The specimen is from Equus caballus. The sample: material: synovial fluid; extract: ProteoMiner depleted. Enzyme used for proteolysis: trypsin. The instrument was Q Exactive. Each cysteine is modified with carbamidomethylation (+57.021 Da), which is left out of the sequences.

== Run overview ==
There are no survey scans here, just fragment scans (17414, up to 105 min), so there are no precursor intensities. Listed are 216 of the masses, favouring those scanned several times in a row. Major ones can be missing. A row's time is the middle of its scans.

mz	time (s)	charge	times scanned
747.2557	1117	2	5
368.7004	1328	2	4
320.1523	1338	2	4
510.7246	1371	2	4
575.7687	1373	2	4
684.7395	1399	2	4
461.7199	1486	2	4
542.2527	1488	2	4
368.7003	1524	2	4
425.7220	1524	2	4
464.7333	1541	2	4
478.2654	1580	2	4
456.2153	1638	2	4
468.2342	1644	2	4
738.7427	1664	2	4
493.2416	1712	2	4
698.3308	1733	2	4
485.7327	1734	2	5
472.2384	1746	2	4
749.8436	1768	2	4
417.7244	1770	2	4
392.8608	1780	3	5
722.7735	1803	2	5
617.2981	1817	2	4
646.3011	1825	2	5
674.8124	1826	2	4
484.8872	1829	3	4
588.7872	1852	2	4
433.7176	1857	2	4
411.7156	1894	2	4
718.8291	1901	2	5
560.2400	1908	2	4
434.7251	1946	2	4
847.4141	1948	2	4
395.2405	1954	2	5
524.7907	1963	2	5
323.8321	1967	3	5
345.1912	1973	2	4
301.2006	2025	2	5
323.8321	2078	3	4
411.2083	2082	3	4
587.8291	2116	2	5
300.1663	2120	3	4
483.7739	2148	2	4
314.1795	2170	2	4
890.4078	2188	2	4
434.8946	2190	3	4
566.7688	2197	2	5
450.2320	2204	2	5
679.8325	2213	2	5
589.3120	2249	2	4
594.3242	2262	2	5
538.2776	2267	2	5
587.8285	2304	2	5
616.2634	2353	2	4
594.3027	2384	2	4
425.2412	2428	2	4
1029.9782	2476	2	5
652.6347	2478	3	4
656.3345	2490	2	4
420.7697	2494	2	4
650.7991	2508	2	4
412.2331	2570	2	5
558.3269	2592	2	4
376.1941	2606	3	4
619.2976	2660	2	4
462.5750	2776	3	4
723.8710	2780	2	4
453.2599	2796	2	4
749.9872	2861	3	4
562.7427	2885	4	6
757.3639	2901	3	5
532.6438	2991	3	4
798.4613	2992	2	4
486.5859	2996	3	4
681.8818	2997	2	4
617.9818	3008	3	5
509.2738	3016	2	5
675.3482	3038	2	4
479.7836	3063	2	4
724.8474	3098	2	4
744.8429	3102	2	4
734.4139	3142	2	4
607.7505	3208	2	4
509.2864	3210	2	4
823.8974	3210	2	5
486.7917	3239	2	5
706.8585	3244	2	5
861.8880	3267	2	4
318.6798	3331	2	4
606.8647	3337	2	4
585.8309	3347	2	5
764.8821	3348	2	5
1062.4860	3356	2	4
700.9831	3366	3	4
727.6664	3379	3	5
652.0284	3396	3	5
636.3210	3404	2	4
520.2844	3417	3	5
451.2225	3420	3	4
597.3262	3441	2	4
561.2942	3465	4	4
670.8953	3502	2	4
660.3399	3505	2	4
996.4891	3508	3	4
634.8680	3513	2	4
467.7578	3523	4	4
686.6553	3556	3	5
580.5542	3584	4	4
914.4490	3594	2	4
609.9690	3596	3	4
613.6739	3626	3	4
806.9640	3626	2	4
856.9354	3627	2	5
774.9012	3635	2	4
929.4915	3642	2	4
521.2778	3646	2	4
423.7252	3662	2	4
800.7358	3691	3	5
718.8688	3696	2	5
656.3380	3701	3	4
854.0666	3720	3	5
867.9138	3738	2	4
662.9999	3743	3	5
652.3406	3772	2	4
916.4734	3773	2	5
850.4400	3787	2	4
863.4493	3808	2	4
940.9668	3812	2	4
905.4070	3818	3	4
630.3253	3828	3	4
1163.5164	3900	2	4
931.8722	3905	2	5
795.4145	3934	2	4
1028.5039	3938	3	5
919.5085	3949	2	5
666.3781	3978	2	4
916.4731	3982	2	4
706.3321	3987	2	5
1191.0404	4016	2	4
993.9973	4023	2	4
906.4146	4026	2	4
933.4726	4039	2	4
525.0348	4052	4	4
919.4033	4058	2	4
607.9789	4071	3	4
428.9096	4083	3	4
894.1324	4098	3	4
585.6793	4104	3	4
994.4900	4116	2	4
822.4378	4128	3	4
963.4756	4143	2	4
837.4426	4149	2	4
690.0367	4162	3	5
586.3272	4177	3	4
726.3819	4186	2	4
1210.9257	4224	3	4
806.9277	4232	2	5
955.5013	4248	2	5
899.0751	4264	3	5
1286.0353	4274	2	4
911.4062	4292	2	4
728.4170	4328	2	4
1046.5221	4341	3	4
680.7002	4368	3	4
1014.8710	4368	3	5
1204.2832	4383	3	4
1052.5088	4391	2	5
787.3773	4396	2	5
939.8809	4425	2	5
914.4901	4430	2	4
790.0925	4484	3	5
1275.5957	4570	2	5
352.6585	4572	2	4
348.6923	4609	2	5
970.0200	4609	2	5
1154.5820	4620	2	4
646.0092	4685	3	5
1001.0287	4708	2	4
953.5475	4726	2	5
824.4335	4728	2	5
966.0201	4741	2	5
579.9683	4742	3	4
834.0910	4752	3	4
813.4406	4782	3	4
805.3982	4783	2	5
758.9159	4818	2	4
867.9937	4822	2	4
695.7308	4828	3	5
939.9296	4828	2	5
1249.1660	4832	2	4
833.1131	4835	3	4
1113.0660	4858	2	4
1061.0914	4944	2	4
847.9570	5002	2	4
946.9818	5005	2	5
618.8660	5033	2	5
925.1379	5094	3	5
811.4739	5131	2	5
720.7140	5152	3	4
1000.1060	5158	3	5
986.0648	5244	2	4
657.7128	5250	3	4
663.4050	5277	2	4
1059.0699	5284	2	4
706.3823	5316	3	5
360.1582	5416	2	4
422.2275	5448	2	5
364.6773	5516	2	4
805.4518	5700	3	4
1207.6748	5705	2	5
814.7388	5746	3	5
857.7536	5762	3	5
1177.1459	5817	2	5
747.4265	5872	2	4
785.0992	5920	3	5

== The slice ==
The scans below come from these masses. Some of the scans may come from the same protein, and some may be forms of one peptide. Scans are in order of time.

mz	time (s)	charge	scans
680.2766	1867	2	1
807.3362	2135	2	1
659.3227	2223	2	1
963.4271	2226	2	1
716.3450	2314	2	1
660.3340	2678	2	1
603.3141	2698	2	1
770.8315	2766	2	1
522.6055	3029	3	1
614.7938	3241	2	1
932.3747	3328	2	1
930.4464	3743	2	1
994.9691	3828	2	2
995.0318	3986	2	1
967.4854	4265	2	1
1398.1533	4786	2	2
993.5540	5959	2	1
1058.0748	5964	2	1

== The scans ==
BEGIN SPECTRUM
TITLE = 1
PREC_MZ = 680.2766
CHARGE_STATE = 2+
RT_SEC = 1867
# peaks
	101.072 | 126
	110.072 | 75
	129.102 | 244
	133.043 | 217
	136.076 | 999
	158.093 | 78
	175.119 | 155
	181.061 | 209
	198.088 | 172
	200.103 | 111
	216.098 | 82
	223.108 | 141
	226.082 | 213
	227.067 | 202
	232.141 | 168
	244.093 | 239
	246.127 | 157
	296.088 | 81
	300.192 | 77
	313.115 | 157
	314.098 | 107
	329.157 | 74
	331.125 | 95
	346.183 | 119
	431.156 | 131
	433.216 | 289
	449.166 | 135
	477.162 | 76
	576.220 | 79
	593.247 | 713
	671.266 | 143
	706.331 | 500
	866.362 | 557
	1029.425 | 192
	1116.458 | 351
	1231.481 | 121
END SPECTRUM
Fragment assignments: {"a1": 101.07, "Imm-C(cam)": 133.04, "Imm-Y": 136.08, "y1-NH3": 158.09, "y1": 175.12, "a2": 216.10, "b2-H2O": 226.08, "b2-NH3": 227.07, "y2": 232.14, "b2": 244.09, "b3-H2O": 313.12, "b3-NH3": 314.10, "y3-NH3": 329.16, "b3": 331.13, "y3": 346.18, "y4": 433.22, "b4-NH3": 477.16, "y5-NH3": 576.22, "y5": 593.25, "precursor-H2O^2": 671.27, "y6": 706.33, "y7": 866.36, "y8": 1029.43, "y9": 1116.46, "y10": 1231.48}
Interpretation: QDSYCLCSNGR (almost certain, 99%)

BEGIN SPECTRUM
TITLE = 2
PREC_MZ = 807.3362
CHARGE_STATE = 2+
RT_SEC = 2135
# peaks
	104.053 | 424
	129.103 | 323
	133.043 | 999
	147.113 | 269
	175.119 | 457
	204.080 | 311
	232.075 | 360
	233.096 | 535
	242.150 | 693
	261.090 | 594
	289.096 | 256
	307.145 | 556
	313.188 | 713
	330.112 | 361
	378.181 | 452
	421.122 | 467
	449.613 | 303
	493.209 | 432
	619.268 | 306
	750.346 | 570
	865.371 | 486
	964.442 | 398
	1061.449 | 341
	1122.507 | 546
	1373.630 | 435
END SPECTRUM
Fragment assignments: {"Imm-M": 104.05, "y1-H2O": 129.10, "Imm-C(cam)": 133.04, "y1": 147.11, "internal-CA-CO": 204.08, "internal-CA": 232.08, "a2": 233.10, "b2": 261.09, "internal-CAG": 289.10, "y2": 307.15, "y3": 378.18, "b3": 421.12, "y4": 493.21, "y7": 750.35, "y8": 865.37, "y9": 964.44, "y11": 1122.51}
Interpretation: MECAGTVDGSIDACK (almost certain, 99%)

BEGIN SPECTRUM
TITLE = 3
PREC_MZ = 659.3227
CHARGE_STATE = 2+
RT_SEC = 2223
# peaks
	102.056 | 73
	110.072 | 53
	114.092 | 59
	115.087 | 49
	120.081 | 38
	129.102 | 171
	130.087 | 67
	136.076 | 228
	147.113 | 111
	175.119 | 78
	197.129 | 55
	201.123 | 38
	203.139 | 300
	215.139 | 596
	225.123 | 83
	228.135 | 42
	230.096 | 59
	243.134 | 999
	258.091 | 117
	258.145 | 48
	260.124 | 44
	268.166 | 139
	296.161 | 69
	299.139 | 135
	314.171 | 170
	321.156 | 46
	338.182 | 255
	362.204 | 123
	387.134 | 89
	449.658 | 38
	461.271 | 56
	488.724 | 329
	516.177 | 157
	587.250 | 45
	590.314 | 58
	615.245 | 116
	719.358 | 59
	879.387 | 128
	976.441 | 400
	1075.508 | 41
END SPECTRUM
Fragment assignments: {"Imm-E": 102.06, "y1-H2O": 129.10, "y1-NH3": 130.09, "y1": 147.11, "internal-VP": 197.13, "a2": 215.14, "b2-H2O": 225.12, "internal-PC-CO": 230.10, "b2": 243.13, "internal-PC": 258.09, "y2-NH3": 258.15, "y3": 362.20, "internal-PCE": 387.13, "y4": 461.27, "y8^2": 488.72, "internal-PCEE": 516.18, "y5": 590.31, "internal-PCEEV": 615.25, "y6": 719.36, "y7": 879.39, "y8": 976.44, "y9": 1075.51}
Interpretation: LEVPCEEVSQK (almost certain, 99%)

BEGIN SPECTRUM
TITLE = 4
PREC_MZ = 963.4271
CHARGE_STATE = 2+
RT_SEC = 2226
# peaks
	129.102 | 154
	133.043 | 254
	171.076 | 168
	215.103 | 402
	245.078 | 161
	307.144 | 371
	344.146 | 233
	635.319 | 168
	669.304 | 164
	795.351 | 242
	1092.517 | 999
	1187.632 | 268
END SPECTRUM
Fragment assignments: {"y1-H2O": 129.10, "Imm-C(cam)": 133.04, "b2": 215.10, "internal-DE": 245.08, "y2": 307.14, "b3": 344.15, "y6": 635.32, "y7": 795.35, "y10": 1092.52}
Interpretation: VDECTTQPSICGTAVCK (highly likely, 90%)

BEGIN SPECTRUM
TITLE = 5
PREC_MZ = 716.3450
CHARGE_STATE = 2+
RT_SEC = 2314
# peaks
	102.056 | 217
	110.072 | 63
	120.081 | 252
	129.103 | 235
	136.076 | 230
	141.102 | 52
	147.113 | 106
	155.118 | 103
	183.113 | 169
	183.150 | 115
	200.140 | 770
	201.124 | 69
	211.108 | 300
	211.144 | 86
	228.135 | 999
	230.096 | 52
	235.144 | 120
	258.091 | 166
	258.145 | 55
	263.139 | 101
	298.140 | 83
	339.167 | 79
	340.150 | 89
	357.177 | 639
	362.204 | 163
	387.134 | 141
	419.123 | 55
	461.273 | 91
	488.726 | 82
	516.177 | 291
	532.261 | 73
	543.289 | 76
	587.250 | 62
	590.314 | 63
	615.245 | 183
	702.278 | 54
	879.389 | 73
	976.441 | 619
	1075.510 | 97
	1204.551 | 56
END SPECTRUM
Relative to scan 3, this peptide measures about 114.04 Da heavier. Recurring here: scan 3's y1, y3, y4, y5, y7, y8, y8^2 and y9. Shifted by that mass: that scan's b2 to 357.18 (b3 here).
Fragment assignments: {"Imm-E": 102.06, "y1-H2O": 129.10, "y1": 147.11, "a2": 200.14, "b2-NH3": 211.11, "b2": 228.14, "internal-PC-CO": 230.10, "internal-PC": 258.09, "y2-NH3": 258.15, "b3-H2O": 339.17, "b3-NH3": 340.15, "b3": 357.18, "y3": 362.20, "internal-PCE": 387.13, "internal-CEE": 419.12, "y4": 461.27, "y8^2": 488.73, "internal-PCEE": 516.18, "y5": 590.31, "internal-PCEEV": 615.25, "internal-PCEEVS": 702.28, "y7": 879.39, "y8": 976.44, "y9": 1075.51, "y10": 1204.55}
Interpretation: NLEVPCEEVSQK (almost certain, 99%)

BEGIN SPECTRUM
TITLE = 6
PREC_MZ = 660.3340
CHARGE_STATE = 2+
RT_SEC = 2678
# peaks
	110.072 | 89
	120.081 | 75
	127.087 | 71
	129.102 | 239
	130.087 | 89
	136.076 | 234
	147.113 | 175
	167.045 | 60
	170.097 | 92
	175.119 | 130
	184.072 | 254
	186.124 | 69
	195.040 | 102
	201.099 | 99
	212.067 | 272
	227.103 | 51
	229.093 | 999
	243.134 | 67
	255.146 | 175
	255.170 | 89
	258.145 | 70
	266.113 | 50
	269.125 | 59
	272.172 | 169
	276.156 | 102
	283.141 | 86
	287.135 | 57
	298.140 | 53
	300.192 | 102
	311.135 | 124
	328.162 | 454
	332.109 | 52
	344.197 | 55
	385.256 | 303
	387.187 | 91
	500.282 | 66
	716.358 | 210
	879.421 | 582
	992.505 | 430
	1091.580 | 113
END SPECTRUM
Fragment assignments: {"Imm-Y": 136.08, "y1": 175.12, "a2": 201.10, "b2-NH3": 212.07, "b2": 229.09, "y2-NH3": 255.15, "y2": 272.17, "b3-NH3": 311.14, "b3": 328.16, "internal-SED": 332.11, "y3": 385.26, "y4": 500.28, "y6": 716.36, "y7": 879.42, "y8": 992.51, "y9": 1091.58}
Interpretation: NNVIYSEDLPR (almost certain, 99%)

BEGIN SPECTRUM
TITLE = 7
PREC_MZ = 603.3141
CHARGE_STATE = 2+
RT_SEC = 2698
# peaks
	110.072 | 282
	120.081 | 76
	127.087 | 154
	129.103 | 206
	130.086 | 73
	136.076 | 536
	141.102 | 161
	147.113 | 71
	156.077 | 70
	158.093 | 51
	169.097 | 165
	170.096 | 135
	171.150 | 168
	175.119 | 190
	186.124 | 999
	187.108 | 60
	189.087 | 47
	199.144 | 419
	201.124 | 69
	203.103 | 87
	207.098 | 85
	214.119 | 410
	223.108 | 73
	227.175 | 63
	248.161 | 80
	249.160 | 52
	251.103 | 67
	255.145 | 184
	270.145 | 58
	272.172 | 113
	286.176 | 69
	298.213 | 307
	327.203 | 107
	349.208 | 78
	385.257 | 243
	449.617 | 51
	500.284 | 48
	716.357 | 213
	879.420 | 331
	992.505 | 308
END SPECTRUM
Relative to scan 6, the neutral mass is about 114.04 Da lighter. Shared peaks include scan 6's y1, y2, y3, y4, y6, y7 and y8. Shifted by that mass: scan 6's b3 to 214.12 (b2 here).
Fragment assignments: {"Imm-Y": 136.08, "y1-NH3": 158.09, "y1": 175.12, "a2": 186.12, "b2": 214.12, "internal-YS-CO": 223.11, "internal-YS": 251.10, "y2-NH3": 255.15, "y2": 272.17, "b3": 327.20, "y3": 385.26, "y4": 500.28, "y6": 716.36, "y7": 879.42, "y8": 992.51}
Interpretation: NVIYSEDLPR (almost certain, 99%)

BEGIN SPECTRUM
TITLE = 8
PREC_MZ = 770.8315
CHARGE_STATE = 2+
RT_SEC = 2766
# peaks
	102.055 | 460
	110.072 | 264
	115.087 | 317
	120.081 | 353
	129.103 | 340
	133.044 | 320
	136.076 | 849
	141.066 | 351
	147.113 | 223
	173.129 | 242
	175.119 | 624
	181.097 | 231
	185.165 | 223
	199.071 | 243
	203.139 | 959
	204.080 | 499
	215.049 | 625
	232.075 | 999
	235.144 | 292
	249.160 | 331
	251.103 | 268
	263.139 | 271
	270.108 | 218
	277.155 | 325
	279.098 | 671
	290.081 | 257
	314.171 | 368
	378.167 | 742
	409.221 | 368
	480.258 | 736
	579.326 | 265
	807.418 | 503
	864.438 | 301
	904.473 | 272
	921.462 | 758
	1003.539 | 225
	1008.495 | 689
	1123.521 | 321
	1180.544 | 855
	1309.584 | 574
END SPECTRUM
Fragment assignments: {"Imm-E": 102.06, "Imm-F": 120.08, "Imm-C(cam)": 133.04, "y1": 175.12, "a2": 204.08, "b2": 232.08, "internal-CE": 290.08, "y3": 409.22, "y4": 480.26, "y5": 579.33, "y7": 807.42, "y8": 864.44, "y9": 921.46, "y10": 1008.50, "y11": 1123.52, "y12": 1180.54, "y13": 1309.58}
Interpretation: ACEGDSGGPMVASFR (almost certain, 99%)

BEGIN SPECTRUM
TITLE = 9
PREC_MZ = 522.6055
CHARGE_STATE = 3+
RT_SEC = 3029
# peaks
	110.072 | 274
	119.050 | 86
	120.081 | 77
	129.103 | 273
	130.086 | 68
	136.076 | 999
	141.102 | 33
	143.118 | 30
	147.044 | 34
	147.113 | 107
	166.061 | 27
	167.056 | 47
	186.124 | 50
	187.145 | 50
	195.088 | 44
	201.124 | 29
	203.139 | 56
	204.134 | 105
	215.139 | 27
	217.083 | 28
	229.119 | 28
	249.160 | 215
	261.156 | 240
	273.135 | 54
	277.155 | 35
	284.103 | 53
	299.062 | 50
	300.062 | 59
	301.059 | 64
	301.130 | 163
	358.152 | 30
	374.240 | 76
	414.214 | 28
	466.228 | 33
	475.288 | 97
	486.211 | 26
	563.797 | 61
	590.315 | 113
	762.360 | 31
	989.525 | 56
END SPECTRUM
Fragment assignments: {"Imm-H": 110.07, "y1-H2O": 129.10, "y1-NH3": 130.09, "Imm-Y": 136.08, "y1": 147.11, "y2-H2O": 186.12, "internal-TL-CO": 187.15, "internal-HG": 195.09, "internal-LD-CO": 201.12, "y2": 204.13, "internal-TL": 215.14, "internal-DT": 217.08, "internal-LD": 229.12, "a2": 249.16, "y3": 261.16, "internal-YH-CO": 273.14, "b2": 277.16, "internal-YH": 301.13, "internal-YHG": 358.15, "y4": 374.24, "internal-LYH": 414.21, "y5": 475.29, "internal-YHGQ": 486.21, "y11^2": 563.80, "y6": 590.32, "b6": 762.36, "y10": 989.53}
Interpretation: YLYHGQTLDTLGGK (almost certain, 99%)

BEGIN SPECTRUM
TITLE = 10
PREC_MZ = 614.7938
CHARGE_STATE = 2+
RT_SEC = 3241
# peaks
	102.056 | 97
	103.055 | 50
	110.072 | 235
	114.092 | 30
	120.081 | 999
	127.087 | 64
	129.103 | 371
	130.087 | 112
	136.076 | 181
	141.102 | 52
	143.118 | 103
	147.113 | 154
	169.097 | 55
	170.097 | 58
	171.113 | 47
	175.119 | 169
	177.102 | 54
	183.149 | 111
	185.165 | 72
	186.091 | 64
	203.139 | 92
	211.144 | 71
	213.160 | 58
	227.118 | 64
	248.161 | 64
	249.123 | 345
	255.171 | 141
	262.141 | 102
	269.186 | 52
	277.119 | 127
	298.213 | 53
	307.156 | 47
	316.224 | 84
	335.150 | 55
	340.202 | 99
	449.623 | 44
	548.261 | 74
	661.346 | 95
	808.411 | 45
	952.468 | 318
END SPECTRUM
Fragment assignments: {"Imm-E": 102.06, "Imm-F": 120.08, "y1": 175.12, "a2": 249.12, "b2": 277.12, "y4": 548.26, "y5": 661.35, "y6": 808.41, "y8": 952.47}
Interpretation: FEGSFLNCVR (almost certain, 99%)

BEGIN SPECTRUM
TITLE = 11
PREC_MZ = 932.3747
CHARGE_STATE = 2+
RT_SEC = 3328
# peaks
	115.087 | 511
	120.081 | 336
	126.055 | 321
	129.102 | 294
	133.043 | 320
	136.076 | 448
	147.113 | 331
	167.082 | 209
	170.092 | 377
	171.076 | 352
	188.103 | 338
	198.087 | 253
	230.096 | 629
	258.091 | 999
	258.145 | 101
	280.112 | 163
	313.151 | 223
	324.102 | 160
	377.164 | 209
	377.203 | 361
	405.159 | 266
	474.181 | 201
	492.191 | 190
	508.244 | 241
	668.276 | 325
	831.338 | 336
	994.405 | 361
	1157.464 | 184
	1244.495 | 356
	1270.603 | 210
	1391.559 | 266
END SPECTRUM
Fragment assignments: {"Imm-F": 120.08, "y1-H2O": 129.10, "Imm-C(cam)": 133.04, "Imm-Y": 136.08, "y1": 147.11, "a2": 188.10, "b2-H2O": 198.09, "internal-PC-CO": 230.10, "internal-PC": 258.09, "y2-H2O": 258.15, "b3": 313.15, "internal-YC": 324.10, "y3": 377.20, "internal-PCF": 405.16, "internal-SPCF": 492.19, "y4": 508.24, "y5": 668.28, "y6": 831.34, "y7": 994.41, "y8": 1157.46, "y9": 1244.50, "y10": 1391.56}
Interpretation: QSPCFSYYYCMTEK (almost certain, 99%)

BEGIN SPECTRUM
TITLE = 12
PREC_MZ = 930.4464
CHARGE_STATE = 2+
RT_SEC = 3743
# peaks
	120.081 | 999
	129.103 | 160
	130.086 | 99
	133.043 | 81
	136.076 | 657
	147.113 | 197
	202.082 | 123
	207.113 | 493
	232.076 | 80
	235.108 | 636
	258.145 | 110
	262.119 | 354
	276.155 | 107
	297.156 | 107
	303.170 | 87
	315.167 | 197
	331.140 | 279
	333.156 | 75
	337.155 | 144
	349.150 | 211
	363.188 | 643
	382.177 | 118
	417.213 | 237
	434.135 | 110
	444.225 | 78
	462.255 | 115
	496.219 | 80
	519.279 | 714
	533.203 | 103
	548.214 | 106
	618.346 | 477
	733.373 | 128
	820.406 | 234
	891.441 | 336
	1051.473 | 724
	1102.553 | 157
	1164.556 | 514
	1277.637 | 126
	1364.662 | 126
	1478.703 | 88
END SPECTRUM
Fragment assignments: {"Imm-F": 120.08, "y1-H2O": 129.10, "y1-NH3": 130.09, "Imm-C(cam)": 133.04, "Imm-Y": 136.08, "y1": 147.11, "internal-NS": 202.08, "a2": 207.11, "internal-CA": 232.08, "b2": 235.11, "y2-H2O": 258.15, "internal-FN": 262.12, "y2": 276.16, "internal-NSL-H2O": 297.16, "internal-NSL": 315.17, "internal-FNS-H2O": 331.14, "internal-AFN": 333.16, "internal-FNS": 349.15, "y3": 363.19, "b3": 382.18, "internal-CASD": 434.14, "y4": 462.26, "b4": 496.22, "y5": 519.28, "y6": 618.35, "y7": 733.37, "y8": 820.41, "y9": 891.44, "y10": 1051.47, "y11": 1164.56, "y12": 1277.64, "y13": 1364.66, "y14": 1478.70}
Interpretation: YAFNSLLCASDVGVSEK (almost certain, 99%)

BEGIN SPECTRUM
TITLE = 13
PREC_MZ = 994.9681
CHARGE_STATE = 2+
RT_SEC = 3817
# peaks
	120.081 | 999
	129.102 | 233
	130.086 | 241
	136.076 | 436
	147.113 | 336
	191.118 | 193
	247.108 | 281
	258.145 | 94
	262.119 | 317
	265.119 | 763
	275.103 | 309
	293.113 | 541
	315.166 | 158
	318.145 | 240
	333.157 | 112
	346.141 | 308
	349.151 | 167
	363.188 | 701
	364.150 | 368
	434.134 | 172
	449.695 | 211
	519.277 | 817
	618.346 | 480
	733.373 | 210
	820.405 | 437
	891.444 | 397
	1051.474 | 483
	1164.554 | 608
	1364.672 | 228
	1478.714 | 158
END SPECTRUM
Against scan 12, the neutral mass is about 129.04 Da heavier. Recurring here: that scan's y6, y7, y8, y9, y10, y11, y13 and y14. Moved by the same mass: that scan's b2 to 364.15 (b3 here).
Fragment assignments: {"Imm-F": 120.08, "y1-H2O": 129.10, "y1-NH3": 130.09, "Imm-Y": 136.08, "y1": 147.11, "y2-H2O": 258.15, "internal-FN": 262.12, "a2": 265.12, "b2-H2O": 275.10, "b2": 293.11, "internal-NSL": 315.17, "internal-AFN": 333.16, "b3-H2O": 346.14, "internal-FNS": 349.15, "y3": 363.19, "b3": 364.15, "internal-CASD": 434.13, "y5": 519.28, "y6": 618.35, "y7": 733.37, "y8": 820.41, "y9": 891.44, "y10": 1051.47, "y11": 1164.55, "y13": 1364.67, "y14": 1478.71}
Interpretation: EYAFNSLLCASDVGVSEK (almost certain, 99%)

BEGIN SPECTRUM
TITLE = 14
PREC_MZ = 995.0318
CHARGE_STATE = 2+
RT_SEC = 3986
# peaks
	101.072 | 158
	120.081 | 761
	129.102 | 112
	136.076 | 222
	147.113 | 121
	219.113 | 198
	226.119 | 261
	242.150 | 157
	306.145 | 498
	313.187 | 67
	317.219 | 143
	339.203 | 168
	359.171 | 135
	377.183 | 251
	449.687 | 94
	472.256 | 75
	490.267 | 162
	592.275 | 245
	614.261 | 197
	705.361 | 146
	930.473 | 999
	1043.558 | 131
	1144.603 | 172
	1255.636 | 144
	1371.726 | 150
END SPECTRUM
Fragment assignments: {"Imm-Q": 101.07, "Imm-F": 120.08, "y1-H2O": 129.10, "y1": 147.11, "internal-AF": 219.11, "internal-PQ": 226.12, "internal-LQ": 242.15, "b3": 306.15, "internal-ALQ": 313.19, "y3": 317.22, "internal-IPQ": 339.20, "b4-H2O": 359.17, "b4": 377.18, "b5-H2O": 472.26, "b5": 490.27, "y5": 592.28, "internal-PQICD": 614.26, "y6": 705.36, "y8": 930.47, "y9": 1043.56, "y10": 1144.60, "y11-NH3": 1255.64, "y12": 1371.73}
Interpretation: SAFALQVQTIPQICDGLK (almost certain, 99%)

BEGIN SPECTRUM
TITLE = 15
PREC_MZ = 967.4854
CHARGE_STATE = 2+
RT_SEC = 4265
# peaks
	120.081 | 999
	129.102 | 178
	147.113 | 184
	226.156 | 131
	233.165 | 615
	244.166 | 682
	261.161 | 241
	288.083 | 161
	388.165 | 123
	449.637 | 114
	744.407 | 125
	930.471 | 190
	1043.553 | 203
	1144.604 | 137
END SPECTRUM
Fragment assignments: {"Imm-F": 120.08, "y1-H2O": 129.10, "y1": 147.11, "y2-H2O": 226.16, "a2": 233.17, "y2": 244.17, "b2": 261.16, "internal-DGD": 288.08, "internal-CNL": 388.17, "y6": 744.41, "y8": 930.47, "y9": 1043.55, "y10": 1144.60}
Interpretation: FLDGDELTLADCNLLPK (highly likely, 90%)

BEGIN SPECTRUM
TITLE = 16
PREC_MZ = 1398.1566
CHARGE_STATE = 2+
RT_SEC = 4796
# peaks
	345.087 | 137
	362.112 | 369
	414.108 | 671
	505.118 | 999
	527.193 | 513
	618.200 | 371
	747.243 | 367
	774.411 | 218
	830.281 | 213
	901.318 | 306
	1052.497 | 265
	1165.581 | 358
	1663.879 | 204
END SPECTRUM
Fragment assignments: {"b3": 345.09, "b4": 505.12, "b5": 618.20, "b6": 747.24, "y6": 774.41, "b7-H2O": 830.28, "b8-H2O": 901.32, "y8": 1052.50, "y9": 1165.58}
Interpretation: CSN(-17.03)CLETAVDGELVVLYDVNREEK (about even, 40%)

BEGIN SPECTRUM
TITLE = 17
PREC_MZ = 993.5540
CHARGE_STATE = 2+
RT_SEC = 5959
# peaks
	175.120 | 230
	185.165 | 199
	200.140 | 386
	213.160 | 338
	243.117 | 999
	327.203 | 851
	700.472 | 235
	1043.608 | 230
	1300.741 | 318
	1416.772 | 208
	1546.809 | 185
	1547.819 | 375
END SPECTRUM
Fragment assignments: {"y1": 175.12, "a2": 185.17, "b2": 213.16, "b3": 327.20, "y6": 700.47, "y9": 1043.61, "y12": 1300.74, "y14": 1546.81}
Interpretation: IVNIMDGSLIDDVISLIR (highly likely, 90%)

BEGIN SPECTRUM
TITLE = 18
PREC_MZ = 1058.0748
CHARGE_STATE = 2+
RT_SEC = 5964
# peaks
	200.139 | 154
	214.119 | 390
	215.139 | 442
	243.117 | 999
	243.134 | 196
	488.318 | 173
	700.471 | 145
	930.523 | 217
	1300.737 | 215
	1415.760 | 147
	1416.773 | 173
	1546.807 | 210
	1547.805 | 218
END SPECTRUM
Compared with scan 17, this peptide measures about 129.04 Da heavier. Shared peaks include that scan's y6, y12 and y14.
Fragment assignments: {"internal-VN": 214.12, "a2": 215.14, "b2": 243.13, "y4": 488.32, "y6": 700.47, "y8": 930.52, "y12": 1300.74, "y13": 1415.76, "y13 13C": 1416.77, "y14": 1546.81, "y14 13C": 1547.81}
Interpretation: EIVNIMDGSLIDDVISLIR (highly likely, 90%)

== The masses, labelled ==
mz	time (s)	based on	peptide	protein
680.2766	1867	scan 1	QDSYCLCSNGR	A2M
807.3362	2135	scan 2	MECAGTVDGSIDACK	CFI
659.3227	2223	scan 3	LEVPCEEVSQK	A2M
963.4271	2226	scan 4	VDECTTQPSICGTAVCK	PROS1
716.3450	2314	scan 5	NLEVPCEEVSQK	A2M
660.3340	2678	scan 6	NNVIYSEDLPR	PROS1
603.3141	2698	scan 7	NVIYSEDLPR	PROS1
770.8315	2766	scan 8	ACEGDSGGPMVASFR	PROC
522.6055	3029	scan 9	YLYHGQTLDTLGGK	TGFBI
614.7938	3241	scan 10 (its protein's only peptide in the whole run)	FEGSFLNCVR	QNG1 (rests on one peptide)
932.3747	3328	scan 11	QSPCFSYYYCMTEK	A2M
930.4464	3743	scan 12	YAFNSLLCASDVGVSEK	A2M
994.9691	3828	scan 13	EYAFNSLLCASDVGVSEK	A2M
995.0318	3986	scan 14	SAFALQVQTIPQICDGLK	A2M
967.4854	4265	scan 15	FLDGDELTLADCNLLPK	CLIC5
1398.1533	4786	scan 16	CSN(-17.03)CLETAVDGELVVLYDVNREEK (only a guess)	ITIH2, if the peptide is right
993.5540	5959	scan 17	IVNIMDGSLIDDVISLIR	C9
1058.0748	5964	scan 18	EIVNIMDGSLIDDVISLIR	C9

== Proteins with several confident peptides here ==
- Scans 1, 3, 5, 11, 12, 13 and 14: 7 peptides of Alpha-2-macroglobulin (A2M, F6QAD8). These scans cover residues 282-293, 429-442, 838-848, 908-925 and 1334-1351 of its 1467 residues.
- Scans 4, 6 and 7: 3 peptides of Vitamin K-dependent protein S (PROS1, A0A3Q2HAN3). These scans cover residues 439-455 and 828-838 of its 912 residues.
- Scans 17 and 18: 2 peptides of Complement component C9 (C9, P48770). These scans cover residues 411-429 of its 547 residues.